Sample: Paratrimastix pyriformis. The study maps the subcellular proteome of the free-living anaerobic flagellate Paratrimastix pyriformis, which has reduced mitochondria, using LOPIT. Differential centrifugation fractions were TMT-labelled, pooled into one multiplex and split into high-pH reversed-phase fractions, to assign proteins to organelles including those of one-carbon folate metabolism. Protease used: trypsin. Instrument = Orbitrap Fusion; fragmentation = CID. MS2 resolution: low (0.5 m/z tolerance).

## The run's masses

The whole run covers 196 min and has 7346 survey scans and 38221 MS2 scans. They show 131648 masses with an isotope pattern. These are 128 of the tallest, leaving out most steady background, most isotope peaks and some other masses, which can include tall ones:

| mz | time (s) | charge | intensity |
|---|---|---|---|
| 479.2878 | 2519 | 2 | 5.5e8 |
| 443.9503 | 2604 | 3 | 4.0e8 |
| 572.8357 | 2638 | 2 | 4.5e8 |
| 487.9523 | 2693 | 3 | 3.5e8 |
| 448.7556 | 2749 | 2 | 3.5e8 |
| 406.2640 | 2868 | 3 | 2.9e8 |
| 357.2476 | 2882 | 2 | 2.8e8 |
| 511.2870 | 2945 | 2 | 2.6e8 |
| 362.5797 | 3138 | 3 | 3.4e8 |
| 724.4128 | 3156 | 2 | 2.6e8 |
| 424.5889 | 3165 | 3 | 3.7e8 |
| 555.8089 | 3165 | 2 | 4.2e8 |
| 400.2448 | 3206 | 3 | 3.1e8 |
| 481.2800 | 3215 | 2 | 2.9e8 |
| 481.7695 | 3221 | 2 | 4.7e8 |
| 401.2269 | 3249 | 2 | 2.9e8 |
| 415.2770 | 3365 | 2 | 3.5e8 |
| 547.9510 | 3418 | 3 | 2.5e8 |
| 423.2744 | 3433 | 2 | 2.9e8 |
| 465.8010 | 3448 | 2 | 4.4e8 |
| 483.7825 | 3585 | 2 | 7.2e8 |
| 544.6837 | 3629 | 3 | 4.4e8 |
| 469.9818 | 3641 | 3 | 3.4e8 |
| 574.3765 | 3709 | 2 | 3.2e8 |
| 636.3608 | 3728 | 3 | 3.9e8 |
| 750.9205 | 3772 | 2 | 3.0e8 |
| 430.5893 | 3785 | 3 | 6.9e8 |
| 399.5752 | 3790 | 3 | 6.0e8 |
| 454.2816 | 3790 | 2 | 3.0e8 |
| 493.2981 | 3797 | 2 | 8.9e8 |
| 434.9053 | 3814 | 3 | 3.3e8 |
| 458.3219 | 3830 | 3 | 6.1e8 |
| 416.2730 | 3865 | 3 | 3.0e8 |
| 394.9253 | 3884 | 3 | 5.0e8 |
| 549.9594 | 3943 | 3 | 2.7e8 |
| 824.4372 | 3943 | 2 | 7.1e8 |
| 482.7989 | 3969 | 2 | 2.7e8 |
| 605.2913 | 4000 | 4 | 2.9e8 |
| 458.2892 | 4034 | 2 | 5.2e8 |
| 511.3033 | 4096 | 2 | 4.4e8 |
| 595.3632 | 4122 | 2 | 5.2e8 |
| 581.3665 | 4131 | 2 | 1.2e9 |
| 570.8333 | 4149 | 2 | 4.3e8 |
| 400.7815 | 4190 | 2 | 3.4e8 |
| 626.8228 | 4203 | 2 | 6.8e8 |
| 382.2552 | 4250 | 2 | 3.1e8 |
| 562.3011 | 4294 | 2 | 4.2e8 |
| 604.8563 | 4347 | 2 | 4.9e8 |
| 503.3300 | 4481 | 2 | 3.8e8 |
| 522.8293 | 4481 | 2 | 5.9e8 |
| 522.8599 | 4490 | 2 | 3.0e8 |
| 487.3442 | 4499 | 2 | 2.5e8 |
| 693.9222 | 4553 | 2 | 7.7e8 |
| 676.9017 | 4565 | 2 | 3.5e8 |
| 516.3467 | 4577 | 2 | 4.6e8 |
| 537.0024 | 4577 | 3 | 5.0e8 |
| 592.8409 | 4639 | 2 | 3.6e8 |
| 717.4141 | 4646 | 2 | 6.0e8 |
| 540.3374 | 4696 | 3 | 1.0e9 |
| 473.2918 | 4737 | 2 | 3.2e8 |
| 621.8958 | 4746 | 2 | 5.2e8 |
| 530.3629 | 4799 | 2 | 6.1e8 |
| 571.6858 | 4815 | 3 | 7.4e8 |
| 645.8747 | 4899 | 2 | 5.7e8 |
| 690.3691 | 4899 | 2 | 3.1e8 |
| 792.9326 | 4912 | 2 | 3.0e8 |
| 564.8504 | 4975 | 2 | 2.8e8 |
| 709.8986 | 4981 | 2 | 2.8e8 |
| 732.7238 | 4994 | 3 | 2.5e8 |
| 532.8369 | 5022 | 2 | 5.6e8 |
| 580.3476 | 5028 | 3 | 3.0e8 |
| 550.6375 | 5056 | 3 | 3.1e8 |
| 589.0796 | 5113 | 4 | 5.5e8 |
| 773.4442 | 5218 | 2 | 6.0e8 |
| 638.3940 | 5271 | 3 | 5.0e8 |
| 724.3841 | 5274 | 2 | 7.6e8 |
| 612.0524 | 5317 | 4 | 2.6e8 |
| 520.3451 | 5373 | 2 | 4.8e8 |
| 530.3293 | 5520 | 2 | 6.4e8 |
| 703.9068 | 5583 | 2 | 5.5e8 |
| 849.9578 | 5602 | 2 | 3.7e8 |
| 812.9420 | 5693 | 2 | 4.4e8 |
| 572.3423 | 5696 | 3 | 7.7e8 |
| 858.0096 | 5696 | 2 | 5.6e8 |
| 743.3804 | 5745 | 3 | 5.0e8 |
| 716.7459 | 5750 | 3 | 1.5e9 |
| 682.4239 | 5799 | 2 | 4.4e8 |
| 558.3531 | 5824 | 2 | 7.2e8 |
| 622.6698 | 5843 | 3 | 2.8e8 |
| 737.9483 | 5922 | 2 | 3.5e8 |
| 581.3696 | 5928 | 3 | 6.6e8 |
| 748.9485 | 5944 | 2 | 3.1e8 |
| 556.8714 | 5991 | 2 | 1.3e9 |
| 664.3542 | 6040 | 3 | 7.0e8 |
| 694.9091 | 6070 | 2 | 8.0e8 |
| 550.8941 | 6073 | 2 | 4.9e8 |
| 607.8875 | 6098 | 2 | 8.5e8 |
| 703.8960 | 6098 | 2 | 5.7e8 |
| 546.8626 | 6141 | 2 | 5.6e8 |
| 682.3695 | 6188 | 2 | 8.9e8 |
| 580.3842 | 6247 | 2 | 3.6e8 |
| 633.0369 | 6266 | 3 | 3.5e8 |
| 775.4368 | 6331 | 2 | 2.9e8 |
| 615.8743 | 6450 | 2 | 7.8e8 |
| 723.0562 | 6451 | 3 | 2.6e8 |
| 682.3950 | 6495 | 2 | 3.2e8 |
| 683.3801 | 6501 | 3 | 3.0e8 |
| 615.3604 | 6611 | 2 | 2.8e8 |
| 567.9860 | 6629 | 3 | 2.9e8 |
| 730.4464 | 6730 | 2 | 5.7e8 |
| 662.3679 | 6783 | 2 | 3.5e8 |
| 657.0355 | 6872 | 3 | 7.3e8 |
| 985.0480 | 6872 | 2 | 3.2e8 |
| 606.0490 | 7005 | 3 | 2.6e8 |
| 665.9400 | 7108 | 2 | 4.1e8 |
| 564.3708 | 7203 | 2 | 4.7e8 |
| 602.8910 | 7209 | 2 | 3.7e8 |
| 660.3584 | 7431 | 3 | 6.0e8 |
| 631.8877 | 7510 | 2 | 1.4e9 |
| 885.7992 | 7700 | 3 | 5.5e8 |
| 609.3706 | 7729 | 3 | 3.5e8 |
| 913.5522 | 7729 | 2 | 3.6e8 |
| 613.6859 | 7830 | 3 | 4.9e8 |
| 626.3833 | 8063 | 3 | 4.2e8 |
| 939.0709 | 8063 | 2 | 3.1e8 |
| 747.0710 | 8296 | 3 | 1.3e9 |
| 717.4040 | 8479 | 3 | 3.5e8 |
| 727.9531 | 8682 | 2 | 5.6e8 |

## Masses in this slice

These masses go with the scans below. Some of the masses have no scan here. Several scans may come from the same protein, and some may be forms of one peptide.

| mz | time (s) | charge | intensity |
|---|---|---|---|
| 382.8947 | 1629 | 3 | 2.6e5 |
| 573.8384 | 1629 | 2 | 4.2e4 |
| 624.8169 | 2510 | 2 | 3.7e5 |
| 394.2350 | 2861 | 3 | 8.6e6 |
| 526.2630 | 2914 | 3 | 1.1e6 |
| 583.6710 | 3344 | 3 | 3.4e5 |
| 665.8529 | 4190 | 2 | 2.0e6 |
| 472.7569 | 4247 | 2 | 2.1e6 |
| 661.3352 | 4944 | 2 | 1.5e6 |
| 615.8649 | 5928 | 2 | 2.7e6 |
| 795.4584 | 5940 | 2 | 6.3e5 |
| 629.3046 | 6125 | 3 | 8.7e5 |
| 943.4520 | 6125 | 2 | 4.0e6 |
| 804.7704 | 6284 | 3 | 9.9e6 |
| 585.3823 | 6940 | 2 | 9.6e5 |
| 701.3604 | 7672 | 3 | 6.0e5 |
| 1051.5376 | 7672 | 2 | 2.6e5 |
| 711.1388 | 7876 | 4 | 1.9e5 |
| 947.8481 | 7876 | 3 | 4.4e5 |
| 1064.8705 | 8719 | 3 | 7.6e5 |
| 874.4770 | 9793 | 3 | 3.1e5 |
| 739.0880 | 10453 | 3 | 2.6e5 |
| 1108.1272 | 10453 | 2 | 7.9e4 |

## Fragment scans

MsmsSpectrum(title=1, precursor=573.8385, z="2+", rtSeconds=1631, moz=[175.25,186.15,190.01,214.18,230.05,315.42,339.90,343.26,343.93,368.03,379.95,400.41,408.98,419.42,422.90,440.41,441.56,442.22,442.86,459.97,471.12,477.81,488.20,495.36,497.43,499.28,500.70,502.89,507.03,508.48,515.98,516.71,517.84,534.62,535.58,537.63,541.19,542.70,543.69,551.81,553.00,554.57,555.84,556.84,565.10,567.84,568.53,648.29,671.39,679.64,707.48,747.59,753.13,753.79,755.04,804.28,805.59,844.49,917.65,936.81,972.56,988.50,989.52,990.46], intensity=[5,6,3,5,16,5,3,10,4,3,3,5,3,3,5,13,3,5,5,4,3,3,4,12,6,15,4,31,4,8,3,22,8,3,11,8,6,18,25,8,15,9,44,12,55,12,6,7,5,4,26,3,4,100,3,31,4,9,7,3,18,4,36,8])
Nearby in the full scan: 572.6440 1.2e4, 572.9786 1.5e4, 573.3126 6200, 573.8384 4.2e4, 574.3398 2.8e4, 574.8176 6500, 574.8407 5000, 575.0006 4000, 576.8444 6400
Fragment assignments: 175.25: y(1); 343.26: b(1); 400.41: b(2); 440.41: y(3); 441.56: y(3) isotope; 499.28: b(3); 565.10: precursor-H2O++; 648.29: y(5); 707.48: b(5); 804.28: y(7); 844.49: b(6); 972.56: b(7)
Peptide call: [TMT6plex]-LGVAHHQR
Conf.: near certain

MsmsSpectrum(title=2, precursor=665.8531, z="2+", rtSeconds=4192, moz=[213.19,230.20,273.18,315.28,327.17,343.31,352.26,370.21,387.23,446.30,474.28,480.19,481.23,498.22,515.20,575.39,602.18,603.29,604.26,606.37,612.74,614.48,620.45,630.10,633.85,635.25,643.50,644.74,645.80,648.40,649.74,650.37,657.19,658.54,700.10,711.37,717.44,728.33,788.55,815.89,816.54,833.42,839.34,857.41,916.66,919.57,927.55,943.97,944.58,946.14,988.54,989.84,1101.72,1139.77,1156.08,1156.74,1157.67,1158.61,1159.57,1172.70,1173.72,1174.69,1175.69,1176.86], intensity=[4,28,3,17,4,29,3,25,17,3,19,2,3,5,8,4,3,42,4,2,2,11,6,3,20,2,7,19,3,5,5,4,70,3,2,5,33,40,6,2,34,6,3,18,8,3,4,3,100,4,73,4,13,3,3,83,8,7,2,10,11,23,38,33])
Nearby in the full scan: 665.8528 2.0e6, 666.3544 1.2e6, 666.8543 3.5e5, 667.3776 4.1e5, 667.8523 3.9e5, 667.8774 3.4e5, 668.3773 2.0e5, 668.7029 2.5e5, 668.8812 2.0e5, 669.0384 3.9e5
Fragment assignments: 273.18: y(2)-NH3; 315.28: a(1); 343.31: b(1); 370.21: y(3)-NH3; 387.23: y(3); 446.30: a(2); 474.28: b(2); 498.22: y(4)-NH3; 515.20: y(4); 575.39: a(3); 603.29: b(3); 604.26: b(3) isotope; 614.48: y(5); 657.19: precursor-H2O++; 711.37: y(6)-NH3; 717.44: b(4); 728.33: y(6); 788.55: a(5); 816.54: b(5); 857.41: y(7); 916.66: a(6); 927.55: b(6)-NH3; 944.58: b(6); 988.54: y(8); 1156.74: b(8); 1157.67: b(8) isotope
Peptide call: [TMT6plex]-IMENVQPDR
Conf.: near certain

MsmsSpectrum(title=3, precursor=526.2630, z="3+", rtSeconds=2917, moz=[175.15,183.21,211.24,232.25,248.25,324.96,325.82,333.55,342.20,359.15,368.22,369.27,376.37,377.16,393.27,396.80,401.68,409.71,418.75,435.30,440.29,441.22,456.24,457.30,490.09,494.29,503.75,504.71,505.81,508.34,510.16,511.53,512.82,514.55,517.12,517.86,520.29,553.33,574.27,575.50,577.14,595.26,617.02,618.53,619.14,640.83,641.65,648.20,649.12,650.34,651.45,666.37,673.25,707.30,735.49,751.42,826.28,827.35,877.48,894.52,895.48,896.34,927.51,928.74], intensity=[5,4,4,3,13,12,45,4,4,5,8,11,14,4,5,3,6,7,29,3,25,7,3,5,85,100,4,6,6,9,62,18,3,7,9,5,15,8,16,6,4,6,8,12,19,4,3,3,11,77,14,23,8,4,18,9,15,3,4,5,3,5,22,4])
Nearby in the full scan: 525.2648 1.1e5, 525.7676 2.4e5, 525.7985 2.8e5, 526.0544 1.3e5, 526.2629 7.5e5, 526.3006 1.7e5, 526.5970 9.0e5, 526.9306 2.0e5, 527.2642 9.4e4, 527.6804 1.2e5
Fragment assignments: 175.15: y(1); 232.25: y(2); 325.82: y(6)++; 369.27: y(3); 376.37: y(7)++; 393.27: b(1); 440.29: y(4); 441.22: y(4) isotope; 456.24: y(8)++; 508.34: b(2); 512.82: b(7)++; 520.29: precursor-H2O+++; 553.33: y(5); 595.26: b(3); 650.34: y(6); 651.45: y(6) isotope; 666.37: b(4); 751.42: y(7); 826.28: b(5); 827.35: b(5) isotope; 894.52: y(8)-NH3; 895.48: y(8)-NH3 isotope; 927.51: b(6)
Peptide call: [TMT6plex]-YDSAC[Carbamidomethyl]TPIAHGR
Conf.: near certain

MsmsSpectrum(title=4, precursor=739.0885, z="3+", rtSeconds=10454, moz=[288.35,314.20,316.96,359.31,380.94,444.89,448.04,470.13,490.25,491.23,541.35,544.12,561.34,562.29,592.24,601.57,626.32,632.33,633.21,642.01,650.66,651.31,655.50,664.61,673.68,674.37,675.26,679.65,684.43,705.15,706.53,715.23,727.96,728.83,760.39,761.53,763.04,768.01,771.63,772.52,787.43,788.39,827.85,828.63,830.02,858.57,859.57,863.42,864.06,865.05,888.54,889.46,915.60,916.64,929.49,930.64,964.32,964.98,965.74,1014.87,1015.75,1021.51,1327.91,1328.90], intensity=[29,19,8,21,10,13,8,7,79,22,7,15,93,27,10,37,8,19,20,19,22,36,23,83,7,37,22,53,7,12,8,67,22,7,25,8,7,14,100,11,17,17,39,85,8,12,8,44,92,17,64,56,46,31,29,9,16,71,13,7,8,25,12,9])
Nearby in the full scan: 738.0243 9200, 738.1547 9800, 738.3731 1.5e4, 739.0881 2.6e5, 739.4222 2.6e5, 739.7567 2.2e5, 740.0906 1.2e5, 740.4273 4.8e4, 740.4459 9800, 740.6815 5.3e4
Fragment assignments: 288.35: y(2); 359.31: y(3); 380.94: b(5)++; 444.89: b(6)++; 490.25: y(4); 491.23: y(4) isotope; 561.34: y(5) or b(3); 601.57: b(9)++; 632.33: b(4); 642.01: b(10)-H2O++; 651.31: b(10)++; 655.50: y(13)-H2O++; 664.61: y(13)++; 674.37: y(6); 675.26: y(6) isotope; 679.65: b(11)++; 715.23: b(12)++; 760.39: b(5); 761.53: b(5) isotope; 771.63: b(13)++; 787.43: y(7); 827.85: y(16)++ or b(14)++; 858.57: y(8); 859.57: y(8) isotope; 863.42: b(15)++; 888.54: b(6); 915.60: y(9); 916.64: y(9) isotope; 929.49: b(16)++; 964.98: b(17)++; 1021.51: b(18)++
Peptide call: [TMT6plex]-AFLAQQPTDVGALLAMALR
Conf.: near certain

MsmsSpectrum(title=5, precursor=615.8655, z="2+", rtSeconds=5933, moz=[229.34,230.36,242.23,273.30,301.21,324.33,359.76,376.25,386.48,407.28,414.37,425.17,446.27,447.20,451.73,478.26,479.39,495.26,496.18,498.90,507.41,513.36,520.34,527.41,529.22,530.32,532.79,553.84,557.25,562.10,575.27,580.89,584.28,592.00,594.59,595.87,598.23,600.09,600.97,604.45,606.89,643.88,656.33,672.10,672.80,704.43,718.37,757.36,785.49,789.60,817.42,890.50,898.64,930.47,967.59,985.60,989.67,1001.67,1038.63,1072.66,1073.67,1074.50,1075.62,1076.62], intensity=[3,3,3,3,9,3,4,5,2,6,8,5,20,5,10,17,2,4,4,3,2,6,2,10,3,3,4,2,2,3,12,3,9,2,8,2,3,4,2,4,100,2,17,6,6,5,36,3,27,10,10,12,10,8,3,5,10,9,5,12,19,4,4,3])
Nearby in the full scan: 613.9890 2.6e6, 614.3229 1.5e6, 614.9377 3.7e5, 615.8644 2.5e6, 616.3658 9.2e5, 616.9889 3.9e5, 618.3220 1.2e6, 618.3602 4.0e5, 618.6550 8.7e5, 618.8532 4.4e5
Fragment assignments: 273.30: a(1); 301.21: b(1); 414.37: b(2); 446.27: y(4); 447.20: y(4) isotope; 527.41: b(3); 557.25: y(5)-H2O; 575.27: y(5); 606.89: precursor-H2O++; 656.33: b(4); 704.43: y(6); 785.49: b(5); 817.42: y(7); 898.64: b(6); 930.47: y(8); 967.59: b(7)-H2O; 985.60: b(7); 1038.63: b(8)-H2O
Peptide call: [TMT6plex]-ALIEELSAR
Conf.: near certain

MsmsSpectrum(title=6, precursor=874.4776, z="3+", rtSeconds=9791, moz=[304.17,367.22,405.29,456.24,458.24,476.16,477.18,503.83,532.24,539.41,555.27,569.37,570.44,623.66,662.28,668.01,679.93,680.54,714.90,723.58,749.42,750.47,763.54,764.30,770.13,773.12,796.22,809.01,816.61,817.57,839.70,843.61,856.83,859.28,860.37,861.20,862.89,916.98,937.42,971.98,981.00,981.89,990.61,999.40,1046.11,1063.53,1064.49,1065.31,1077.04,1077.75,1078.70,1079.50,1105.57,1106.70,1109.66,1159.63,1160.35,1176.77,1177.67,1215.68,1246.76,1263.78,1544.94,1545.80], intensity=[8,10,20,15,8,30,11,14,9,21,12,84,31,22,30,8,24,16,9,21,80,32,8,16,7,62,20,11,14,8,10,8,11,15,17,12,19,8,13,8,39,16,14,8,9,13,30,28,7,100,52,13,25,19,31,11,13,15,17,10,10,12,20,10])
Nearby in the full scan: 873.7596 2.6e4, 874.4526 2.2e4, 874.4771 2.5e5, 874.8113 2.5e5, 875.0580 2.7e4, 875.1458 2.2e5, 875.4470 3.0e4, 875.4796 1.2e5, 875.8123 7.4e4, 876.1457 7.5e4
Fragment assignments: 304.17: y(2); 405.29: y(3); 458.24: y(4)-H2O; 476.16: y(4); 477.18: y(4) isotope; 569.37: b(3); 570.44: b(3) isotope; 623.66: b(11)++; 662.28: y(5); 679.93: b(12)++ or y(12)-H2O++; 723.58: b(5); 749.42: y(6); 750.47: y(6) isotope; 773.12: y(14)++; 816.61: b(15)++; 937.42: b(17)++; 981.00: b(18)++; 990.61: y(8); 1077.75: b(9); 1078.70: b(9) isotope; 1105.57: y(9); 1106.70: y(9) isotope; 1159.63: y(10)-NH3 or b(21)++; 1263.78: y(11); 1544.94: y(14); 1545.80: y(14) isotope
Peptide call: [TMT6plex]-LLLPGPDAAPALSADIQSWATER
Conf.: near certain

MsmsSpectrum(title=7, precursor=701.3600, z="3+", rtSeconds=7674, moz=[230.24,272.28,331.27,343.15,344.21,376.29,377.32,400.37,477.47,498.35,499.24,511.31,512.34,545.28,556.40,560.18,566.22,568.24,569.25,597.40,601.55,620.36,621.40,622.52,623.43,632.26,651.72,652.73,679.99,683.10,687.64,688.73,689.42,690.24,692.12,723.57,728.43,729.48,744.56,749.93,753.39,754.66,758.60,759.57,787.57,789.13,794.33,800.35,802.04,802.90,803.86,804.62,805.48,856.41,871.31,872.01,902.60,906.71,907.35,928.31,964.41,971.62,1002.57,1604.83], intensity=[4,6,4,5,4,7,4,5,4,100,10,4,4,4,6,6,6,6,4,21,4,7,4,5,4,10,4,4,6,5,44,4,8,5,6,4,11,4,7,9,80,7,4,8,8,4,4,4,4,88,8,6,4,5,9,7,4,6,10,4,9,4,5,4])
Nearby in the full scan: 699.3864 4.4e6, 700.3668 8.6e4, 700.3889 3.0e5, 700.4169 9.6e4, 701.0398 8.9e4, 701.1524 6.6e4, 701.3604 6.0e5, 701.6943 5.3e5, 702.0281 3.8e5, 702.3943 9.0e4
Fragment assignments: 331.27: b(1); 400.37: a(2); 498.35: y(4); 499.24: y(4) isotope; 556.40: b(3); 566.22: b(8)++; 597.40: y(5); 687.64: b(10)++; 728.43: y(6); 729.48: y(6) isotope; 753.39: b(11)++; 802.90: b(12)++; 856.41: y(7); 871.31: b(6); 964.41: b(15)++; 971.62: y(8); 1002.57: b(7); 1604.83: b(12)
Peptide call: [TMT6plex]-TPQMPSMEDQMVPILR
Conf.: near certain

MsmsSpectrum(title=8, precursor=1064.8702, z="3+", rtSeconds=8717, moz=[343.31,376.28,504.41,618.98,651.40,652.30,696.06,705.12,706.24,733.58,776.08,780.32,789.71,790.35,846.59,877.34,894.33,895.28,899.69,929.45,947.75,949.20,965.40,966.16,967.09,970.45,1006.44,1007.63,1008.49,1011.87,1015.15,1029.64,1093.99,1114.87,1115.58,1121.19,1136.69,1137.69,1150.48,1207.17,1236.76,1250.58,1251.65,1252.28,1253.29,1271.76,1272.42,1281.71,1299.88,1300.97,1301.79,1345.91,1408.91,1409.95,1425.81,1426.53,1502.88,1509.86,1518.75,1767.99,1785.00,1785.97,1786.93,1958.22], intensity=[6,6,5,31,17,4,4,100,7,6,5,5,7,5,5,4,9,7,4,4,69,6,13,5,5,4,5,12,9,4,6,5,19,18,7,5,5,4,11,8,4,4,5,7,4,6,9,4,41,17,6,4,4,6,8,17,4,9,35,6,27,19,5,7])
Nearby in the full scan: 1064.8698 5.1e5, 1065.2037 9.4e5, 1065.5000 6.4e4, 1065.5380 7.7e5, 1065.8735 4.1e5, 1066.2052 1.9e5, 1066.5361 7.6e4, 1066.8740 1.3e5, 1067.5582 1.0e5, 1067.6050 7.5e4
Fragment assignments: 343.31: b(1); 376.28: y(1); 618.98: b(8)++; 651.40: y(3); 652.30: y(3) isotope; 705.12: b(10)++; 733.58: b(11)++; 780.32: y(4); 846.59: b(13)++; 894.33: y(5); 947.75: b(15)++; 965.40: b(6); 1007.63: y(6); 1008.49: y(6) isotope; 1093.99: b(17)++; 1114.87: y(17)++; 1136.69: y(7); 1137.69: y(7) isotope; 1150.48: b(18)++; 1207.17: b(19)++; 1236.76: b(8); 1252.28: y(19)++; 1271.76: b(20)++; 1281.71: y(8)-H2O; 1299.88: y(8); 1300.97: y(8) isotope; 1425.81: y(22)++; 1767.99: y(13)-NH3; 1785.00: y(13); 1785.97: y(13) isotope
Peptide call: [TMT6plex]-LFSLC[Carbamidomethyl]DRDGDGILSDYELNEFQK[TMT6plex]
Conf.: near certain

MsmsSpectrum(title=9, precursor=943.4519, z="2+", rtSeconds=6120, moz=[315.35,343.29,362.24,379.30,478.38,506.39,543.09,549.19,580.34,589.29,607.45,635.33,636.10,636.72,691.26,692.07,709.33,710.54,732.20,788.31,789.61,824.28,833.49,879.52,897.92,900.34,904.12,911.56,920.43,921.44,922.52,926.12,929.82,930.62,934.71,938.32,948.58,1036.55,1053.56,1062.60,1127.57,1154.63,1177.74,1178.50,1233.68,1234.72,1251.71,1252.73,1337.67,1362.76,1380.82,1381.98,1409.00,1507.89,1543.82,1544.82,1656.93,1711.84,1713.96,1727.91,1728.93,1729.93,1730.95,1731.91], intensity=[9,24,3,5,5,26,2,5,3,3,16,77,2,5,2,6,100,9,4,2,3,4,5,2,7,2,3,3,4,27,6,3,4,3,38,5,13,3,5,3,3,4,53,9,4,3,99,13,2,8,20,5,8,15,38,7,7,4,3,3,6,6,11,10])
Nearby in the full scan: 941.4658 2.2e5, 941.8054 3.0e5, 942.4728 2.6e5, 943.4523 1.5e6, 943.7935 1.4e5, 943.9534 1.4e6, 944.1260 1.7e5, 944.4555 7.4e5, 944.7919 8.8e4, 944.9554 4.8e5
Fragment assignments: 315.35: a(1); 343.29: b(1); 362.24: y(3)-NH3; 379.30: y(3); 506.39: b(2); 607.45: a(3); 635.33: b(3); 709.33: y(6); 833.49: b(5); 921.44: y(8)-NH3; 922.52: y(8)-NH3 isotope; 934.71: precursor-H2O++; 948.58: b(6); 1036.55: y(9)-NH3; 1053.56: y(9); 1062.60: b(7); 1154.63: y(10); 1177.74: b(8); 1233.68: y(11)-H2O; 1251.71: y(11); 1252.73: y(11) isotope; 1337.67: b(9); 1362.76: y(12)-H2O; 1380.82: y(12); 1381.98: y(12) isotope; 1507.89: b(11); 1543.82: y(13); 1544.82: y(13) isotope; 1711.84: b(13)
Peptide call: [TMT6plex]-LYEPTDNDC[Carbamidomethyl]AVFGR
Conf.: near certain

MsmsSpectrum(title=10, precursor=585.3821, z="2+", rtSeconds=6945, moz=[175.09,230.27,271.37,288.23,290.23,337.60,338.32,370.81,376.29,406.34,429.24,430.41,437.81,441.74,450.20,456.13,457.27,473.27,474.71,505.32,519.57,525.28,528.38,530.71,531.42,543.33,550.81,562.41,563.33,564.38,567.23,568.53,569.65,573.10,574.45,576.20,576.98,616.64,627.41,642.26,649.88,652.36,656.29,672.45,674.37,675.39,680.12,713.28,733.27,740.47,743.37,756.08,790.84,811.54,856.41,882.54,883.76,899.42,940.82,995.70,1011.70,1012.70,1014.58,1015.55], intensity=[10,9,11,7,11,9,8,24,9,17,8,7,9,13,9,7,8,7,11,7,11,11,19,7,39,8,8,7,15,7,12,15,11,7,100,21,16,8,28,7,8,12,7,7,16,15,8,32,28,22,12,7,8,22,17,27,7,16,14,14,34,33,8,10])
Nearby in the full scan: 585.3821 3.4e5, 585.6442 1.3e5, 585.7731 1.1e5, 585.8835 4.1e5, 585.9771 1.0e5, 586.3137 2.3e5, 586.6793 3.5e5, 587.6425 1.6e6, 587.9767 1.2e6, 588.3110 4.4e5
Fragment assignments: 175.09: y(1); 288.23: y(2); 429.24: a(3); 457.27: b(3); 528.38: b(4); 543.33: y(5); 627.41: b(5); 713.28: y(7); 740.47: b(6); 811.54: b(7); 882.54: b(8); 995.70: b(9)
Peptide call: [TMT6plex]-GGLAVLAALR
Conf.: near certain

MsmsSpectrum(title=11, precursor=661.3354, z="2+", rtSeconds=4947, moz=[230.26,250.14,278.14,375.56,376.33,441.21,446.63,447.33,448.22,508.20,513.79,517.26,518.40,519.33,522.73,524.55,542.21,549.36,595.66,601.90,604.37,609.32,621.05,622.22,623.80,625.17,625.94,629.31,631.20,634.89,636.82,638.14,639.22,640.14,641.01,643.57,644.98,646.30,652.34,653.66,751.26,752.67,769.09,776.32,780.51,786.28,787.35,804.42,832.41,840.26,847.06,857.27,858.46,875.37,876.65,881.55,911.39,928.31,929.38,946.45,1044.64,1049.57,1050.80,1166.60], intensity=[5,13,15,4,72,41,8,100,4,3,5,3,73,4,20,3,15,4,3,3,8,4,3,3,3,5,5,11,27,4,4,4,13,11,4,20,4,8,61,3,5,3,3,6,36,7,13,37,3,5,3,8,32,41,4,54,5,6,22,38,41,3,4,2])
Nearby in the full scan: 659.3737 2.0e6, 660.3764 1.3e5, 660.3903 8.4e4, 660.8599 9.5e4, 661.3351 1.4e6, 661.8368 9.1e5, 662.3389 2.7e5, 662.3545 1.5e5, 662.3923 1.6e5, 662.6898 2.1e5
Fragment assignments: 250.14: a(2); 278.14: b(2); 376.33: y(1); 441.21: b(3); 447.33: y(2); 448.22: y(2) isotope; 518.40: y(3); 519.33: y(3) isotope; 522.73: y(7)++; 542.21: b(4); 604.37: y(8)++; 629.31: a(5); 639.22: b(5)-H2O; 652.34: precursor-H2O++; 776.32: a(6); 780.51: y(5); 786.28: b(6)-H2O; 787.35: b(6)-NH3; 804.42: b(6); 857.27: b(7)-H2O; 875.37: b(7); 881.55: y(6); 929.38: b(8)-NH3; 946.45: b(8); 1044.64: y(7)
Peptide call: NYYTDFAAK[TMT6plex]
Conf.: near certain

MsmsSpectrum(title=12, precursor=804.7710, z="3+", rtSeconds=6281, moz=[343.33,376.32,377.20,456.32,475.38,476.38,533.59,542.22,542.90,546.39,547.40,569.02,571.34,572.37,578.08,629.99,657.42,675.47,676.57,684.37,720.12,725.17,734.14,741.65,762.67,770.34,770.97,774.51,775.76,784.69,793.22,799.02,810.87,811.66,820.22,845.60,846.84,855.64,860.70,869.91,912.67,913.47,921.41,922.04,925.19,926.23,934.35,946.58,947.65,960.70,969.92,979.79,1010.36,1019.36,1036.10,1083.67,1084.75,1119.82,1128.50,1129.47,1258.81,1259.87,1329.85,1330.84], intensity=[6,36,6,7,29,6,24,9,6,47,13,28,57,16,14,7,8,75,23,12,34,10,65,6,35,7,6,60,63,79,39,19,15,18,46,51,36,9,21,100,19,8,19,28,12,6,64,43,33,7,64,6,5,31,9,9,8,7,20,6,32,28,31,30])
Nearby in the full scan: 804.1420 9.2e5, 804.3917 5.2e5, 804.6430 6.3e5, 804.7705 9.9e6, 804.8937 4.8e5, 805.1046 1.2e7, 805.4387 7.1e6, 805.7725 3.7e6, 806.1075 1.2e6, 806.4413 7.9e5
Fragment assignments: 343.33: b(1); 376.32: y(1); 377.20: y(1) isotope; 456.32: b(2); 475.38: y(2); 476.38: y(2) isotope; 546.39: y(3); 547.40: y(3) isotope; 569.02: y(9)-H2O++; 571.34: b(3); 572.37: b(3) isotope; 578.08: y(9)++; 629.99: b(9)++; 657.42: y(4)-H2O; 675.47: y(4); 676.57: y(4) isotope; 725.17: b(11)-H2O++; 734.14: b(11)++; 741.65: b(5); 774.51: y(5); 784.69: b(12)++; 799.02: precursor-H2O+++; 810.87: b(13)-H2O++; 820.22: b(13)++; 845.60: y(6); 860.70: b(14)-H2O++; 869.91: b(14)++; 912.67: y(15)-H2O++; 921.41: y(15)++; 925.19: b(15)-H2O++; 934.35: b(15)++; 946.58: y(7); 947.65: y(7) isotope; 960.70: b(16)-H2O++; 969.92: b(16)++; 1019.36: b(17)++; 1083.67: y(8); 1084.75: y(8) isotope; 1258.81: b(9); 1259.87: b(9) isotope; 1329.85: b(10); 1330.84: b(10) isotope
Peptide call: [TMT6plex]-LLDLGQC[Carbamidomethyl]NDAHTAVEAVK[TMT6plex]
Conf.: near certain

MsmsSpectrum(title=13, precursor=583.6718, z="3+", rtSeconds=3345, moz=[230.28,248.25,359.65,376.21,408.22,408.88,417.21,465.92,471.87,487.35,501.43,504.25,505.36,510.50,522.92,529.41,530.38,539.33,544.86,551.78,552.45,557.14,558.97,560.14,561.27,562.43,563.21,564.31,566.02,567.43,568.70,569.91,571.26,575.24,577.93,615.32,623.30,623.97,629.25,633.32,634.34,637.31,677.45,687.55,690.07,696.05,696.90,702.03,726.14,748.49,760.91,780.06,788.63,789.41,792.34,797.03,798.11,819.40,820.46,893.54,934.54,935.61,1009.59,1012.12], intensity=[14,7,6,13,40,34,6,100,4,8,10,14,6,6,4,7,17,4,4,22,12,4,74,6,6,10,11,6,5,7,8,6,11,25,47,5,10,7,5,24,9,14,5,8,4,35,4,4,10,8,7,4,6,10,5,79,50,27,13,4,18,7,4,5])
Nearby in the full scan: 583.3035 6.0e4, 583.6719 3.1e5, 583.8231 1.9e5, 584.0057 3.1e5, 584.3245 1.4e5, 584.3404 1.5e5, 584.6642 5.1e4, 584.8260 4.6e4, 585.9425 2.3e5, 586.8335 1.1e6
Fragment assignments: 376.21: y(1); 408.22: b(3)++; 465.92: b(4)++; 487.35: y(2)-NH3; 501.43: b(5)++; 504.25: y(2); 505.36: y(2) isotope; 558.97: b(6)++; 577.93: precursor-H2O+++; 615.32: y(3)-H2O; 623.30: b(7)++; 633.32: y(3); 634.34: y(3) isotope; 687.55: b(8)++; 748.49: y(4); 819.40: y(5); 820.46: y(5) isotope; 934.54: y(6); 935.61: y(6) isotope
Peptide call: [TMT6plex]-K[TMT6plex]LDDADEQK[TMT6plex]
Conf.: near certain

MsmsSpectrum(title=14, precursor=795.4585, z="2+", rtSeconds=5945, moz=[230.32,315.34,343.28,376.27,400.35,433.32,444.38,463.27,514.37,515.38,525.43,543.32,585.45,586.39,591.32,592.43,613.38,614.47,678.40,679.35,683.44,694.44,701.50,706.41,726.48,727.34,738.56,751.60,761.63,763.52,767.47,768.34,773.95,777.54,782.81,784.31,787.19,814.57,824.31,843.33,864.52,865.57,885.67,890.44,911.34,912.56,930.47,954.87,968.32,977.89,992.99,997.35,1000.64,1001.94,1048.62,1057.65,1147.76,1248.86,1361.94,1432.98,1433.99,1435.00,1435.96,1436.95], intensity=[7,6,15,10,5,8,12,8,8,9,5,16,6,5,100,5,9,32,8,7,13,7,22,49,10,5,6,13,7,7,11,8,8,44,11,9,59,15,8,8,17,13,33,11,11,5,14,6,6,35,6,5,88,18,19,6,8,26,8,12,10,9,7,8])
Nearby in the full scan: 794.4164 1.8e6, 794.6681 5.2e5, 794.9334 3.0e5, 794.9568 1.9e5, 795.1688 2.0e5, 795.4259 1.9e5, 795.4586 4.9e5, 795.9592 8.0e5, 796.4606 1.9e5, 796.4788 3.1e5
Fragment assignments: 315.34: a(1); 343.28: b(1); 376.27: y(1); 400.35: b(2); 433.32: y(2); 514.37: b(3); 585.45: a(4); 613.38: b(4); 678.40: y(5); 726.48: b(5); 727.34: b(5) isotope; 864.52: y(7); 977.89: y(8)
Peptide call: [TMT6plex]-LGNVIGEGGMGK[TMT6plex]
Conf.: near certain

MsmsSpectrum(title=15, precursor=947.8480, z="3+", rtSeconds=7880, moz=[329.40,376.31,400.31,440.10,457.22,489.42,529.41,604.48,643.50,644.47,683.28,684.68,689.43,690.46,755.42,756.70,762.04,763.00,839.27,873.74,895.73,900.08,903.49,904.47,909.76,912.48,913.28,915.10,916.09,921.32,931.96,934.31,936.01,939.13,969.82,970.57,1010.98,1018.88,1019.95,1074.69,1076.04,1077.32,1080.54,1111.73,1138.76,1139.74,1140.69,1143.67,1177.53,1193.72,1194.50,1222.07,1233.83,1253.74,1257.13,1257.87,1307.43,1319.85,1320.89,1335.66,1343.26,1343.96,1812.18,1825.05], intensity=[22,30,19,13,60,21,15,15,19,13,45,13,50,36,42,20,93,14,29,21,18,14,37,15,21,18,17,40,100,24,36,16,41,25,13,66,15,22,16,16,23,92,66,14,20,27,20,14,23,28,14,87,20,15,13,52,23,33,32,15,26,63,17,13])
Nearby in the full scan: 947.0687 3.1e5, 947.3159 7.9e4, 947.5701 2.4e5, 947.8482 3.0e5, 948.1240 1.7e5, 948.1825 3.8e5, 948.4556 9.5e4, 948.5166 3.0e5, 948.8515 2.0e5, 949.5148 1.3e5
Fragment assignments: 376.31: y(1); 400.31: b(2); 489.42: y(2); 683.28: b(5); 689.43: y(4); 762.04: y(9)++; 839.27: b(11)++; 903.49: y(6); 904.47: y(6) isotope; 912.48: y(11)++ or b(12)++; 969.82: b(13)++; 1010.98: b(14)-NH3++ or b(14)-H2O++; 1077.32: b(15)++; 1080.54: y(14)++; 1177.53: b(17)++; 1222.07: y(17)++; 1233.83: b(18)++; 1257.13: y(18)++
Peptide call: [TMT6plex]-VAPADYATWDK[TMT6plex]FDVDAELK[TMT6plex]
Conf.: near certain

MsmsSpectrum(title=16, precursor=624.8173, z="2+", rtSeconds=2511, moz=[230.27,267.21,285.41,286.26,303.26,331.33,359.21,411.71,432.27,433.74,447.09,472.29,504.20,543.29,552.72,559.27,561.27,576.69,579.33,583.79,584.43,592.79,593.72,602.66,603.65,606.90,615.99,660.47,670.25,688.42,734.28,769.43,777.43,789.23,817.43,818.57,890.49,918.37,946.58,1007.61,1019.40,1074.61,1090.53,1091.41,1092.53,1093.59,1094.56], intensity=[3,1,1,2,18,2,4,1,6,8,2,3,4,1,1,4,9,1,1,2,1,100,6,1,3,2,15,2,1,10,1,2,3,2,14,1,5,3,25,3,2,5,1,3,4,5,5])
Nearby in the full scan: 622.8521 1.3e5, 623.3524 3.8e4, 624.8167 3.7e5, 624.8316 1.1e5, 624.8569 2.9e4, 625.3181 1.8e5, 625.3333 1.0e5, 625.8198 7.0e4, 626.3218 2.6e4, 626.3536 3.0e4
Fragment assignments: 286.26: y(2)-NH3; 303.26: y(2); 331.33: a(1); 359.21: b(1); 432.27: y(3); 472.29: b(2); 559.27: b(3); 561.27: y(4); 615.99: precursor-H2O++; 688.42: b(4); 777.43: y(6); 817.43: b(5); 818.57: b(5) isotope; 890.49: y(7); 946.58: b(6); 1074.61: b(7)
Peptide call: [TMT6plex]-ELSEEEQR
Conf.: near certain

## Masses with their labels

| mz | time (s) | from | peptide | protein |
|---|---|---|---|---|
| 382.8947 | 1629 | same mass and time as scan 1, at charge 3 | [TMT6plex]-LGVAHHQR | Sfi1 spindle body domain-containing protein (A0ABQ8UW81) |
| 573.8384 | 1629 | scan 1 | [TMT6plex]-LGVAHHQR | Sfi1 spindle body domain-containing protein (A0ABQ8UW81) |
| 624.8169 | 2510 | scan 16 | [TMT6plex]-ELSEEEQR | RNA polymerase II-associated protein 3 (A0ABQ8UDA9) |
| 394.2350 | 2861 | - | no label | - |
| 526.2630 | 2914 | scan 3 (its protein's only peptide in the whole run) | [TMT6plex]-YDSAC[Carbamidomethyl]TPIAHGR | Mitogen-activated protein kinase (A0ABQ8UGA1) (rests on one peptide) |
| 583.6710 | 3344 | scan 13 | [TMT6plex]-K[TMT6plex]LDDADEQK[TMT6plex] | RNA polymerase II-associated protein 3 (A0ABQ8UDA9) |
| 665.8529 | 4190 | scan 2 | [TMT6plex]-IMENVQPDR | RNA helicase (A0ABQ8UYT1) |
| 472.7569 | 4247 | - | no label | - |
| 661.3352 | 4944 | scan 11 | NYYTDFAAK[TMT6plex] | Hydroxylamine reductase (A0ABQ8U9F8) |
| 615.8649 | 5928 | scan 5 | [TMT6plex]-ALIEELSAR | Hydroxylamine reductase (A0ABQ8U9F8) |
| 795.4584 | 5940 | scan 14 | [TMT6plex]-LGNVIGEGGMGK[TMT6plex] | CBL-interacting serine/threonine-protein kinase 15 (A0ABQ8UP48) |
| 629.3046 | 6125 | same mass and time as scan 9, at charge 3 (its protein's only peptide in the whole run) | [TMT6plex]-LYEPTDNDC[Carbamidomethyl]AVFGR | EF hand protein (A0ABQ8UJW3) (rests on one peptide) |
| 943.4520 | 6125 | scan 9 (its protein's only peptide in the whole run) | [TMT6plex]-LYEPTDNDC[Carbamidomethyl]AVFGR | EF hand protein (A0ABQ8UJW3) (rests on one peptide) |
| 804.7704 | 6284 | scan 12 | [TMT6plex]-LLDLGQC[Carbamidomethyl]NDAHTAVEAVK[TMT6plex] | Hydroxylamine reductase (A0ABQ8U9F8) |
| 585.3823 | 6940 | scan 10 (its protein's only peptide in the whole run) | [TMT6plex]-GGLAVLAALR | Beta-keto acyl reductase (A0ABQ8ULR7) (rests on one peptide) |
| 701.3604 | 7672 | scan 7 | [TMT6plex]-TPQMPSMEDQMVPILR | Mitochondrial Rho GTPase 1 (A0ABQ8UR30) |
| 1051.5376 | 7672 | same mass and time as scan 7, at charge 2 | [TMT6plex]-TPQMPSMEDQMVPILR | Mitochondrial Rho GTPase 1 (A0ABQ8UR30) |
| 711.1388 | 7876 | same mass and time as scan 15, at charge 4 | [TMT6plex]-VAPADYATWDK[TMT6plex]FDVDAELK[TMT6plex] | RNA polymerase II-associated protein 3 (A0ABQ8UDA9) |
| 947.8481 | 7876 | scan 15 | [TMT6plex]-VAPADYATWDK[TMT6plex]FDVDAELK[TMT6plex] | RNA polymerase II-associated protein 3 (A0ABQ8UDA9) |
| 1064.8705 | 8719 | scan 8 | [TMT6plex]-LFSLC[Carbamidomethyl]DRDGDGILSDYELNEFQK[TMT6plex] | Mitochondrial Rho GTPase 1 (A0ABQ8UR30) |
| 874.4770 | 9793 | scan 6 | [TMT6plex]-LLLPGPDAAPALSADIQSWATER | CBL-interacting serine/threonine-protein kinase 15 (A0ABQ8UP48) |
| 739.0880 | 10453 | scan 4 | [TMT6plex]-AFLAQQPTDVGALLAMALR | Hydroxylamine reductase (A0ABQ8U9F8) |
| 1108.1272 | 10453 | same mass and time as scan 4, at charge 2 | [TMT6plex]-AFLAQQPTDVGALLAMALR | Hydroxylamine reductase (A0ABQ8U9F8) |

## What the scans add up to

- Scans 4, 5, 11 and 12: 4 peptides of Hydroxylamine reductase (PAPYR_8970, A0ABQ8U9F8). These scans cover residues 100-108, 184-202, 420-428 and 464-481 of its 687 residues.
- Scans 6 and 14: 2 peptides of CBL-interacting serine/threonine-protein kinase 15 (PAPYR_2777, A0ABQ8UP48). These scans cover residues 31-42 and 427-449 of its 515 residues.
- Scans 7 and 8: 2 peptides of Mitochondrial Rho GTPase 1 (PAPYR_2826, A0ABQ8UR30). These scans cover residues 129-144 and 200-222 of its 450 residues.
- Scans 13, 15 and 16: 3 peptides of RNA polymerase II-associated protein 3 (PAPYR_7900, A0ABQ8UDA9). These scans cover residues 99-126 and 175-182 of its 1273 residues.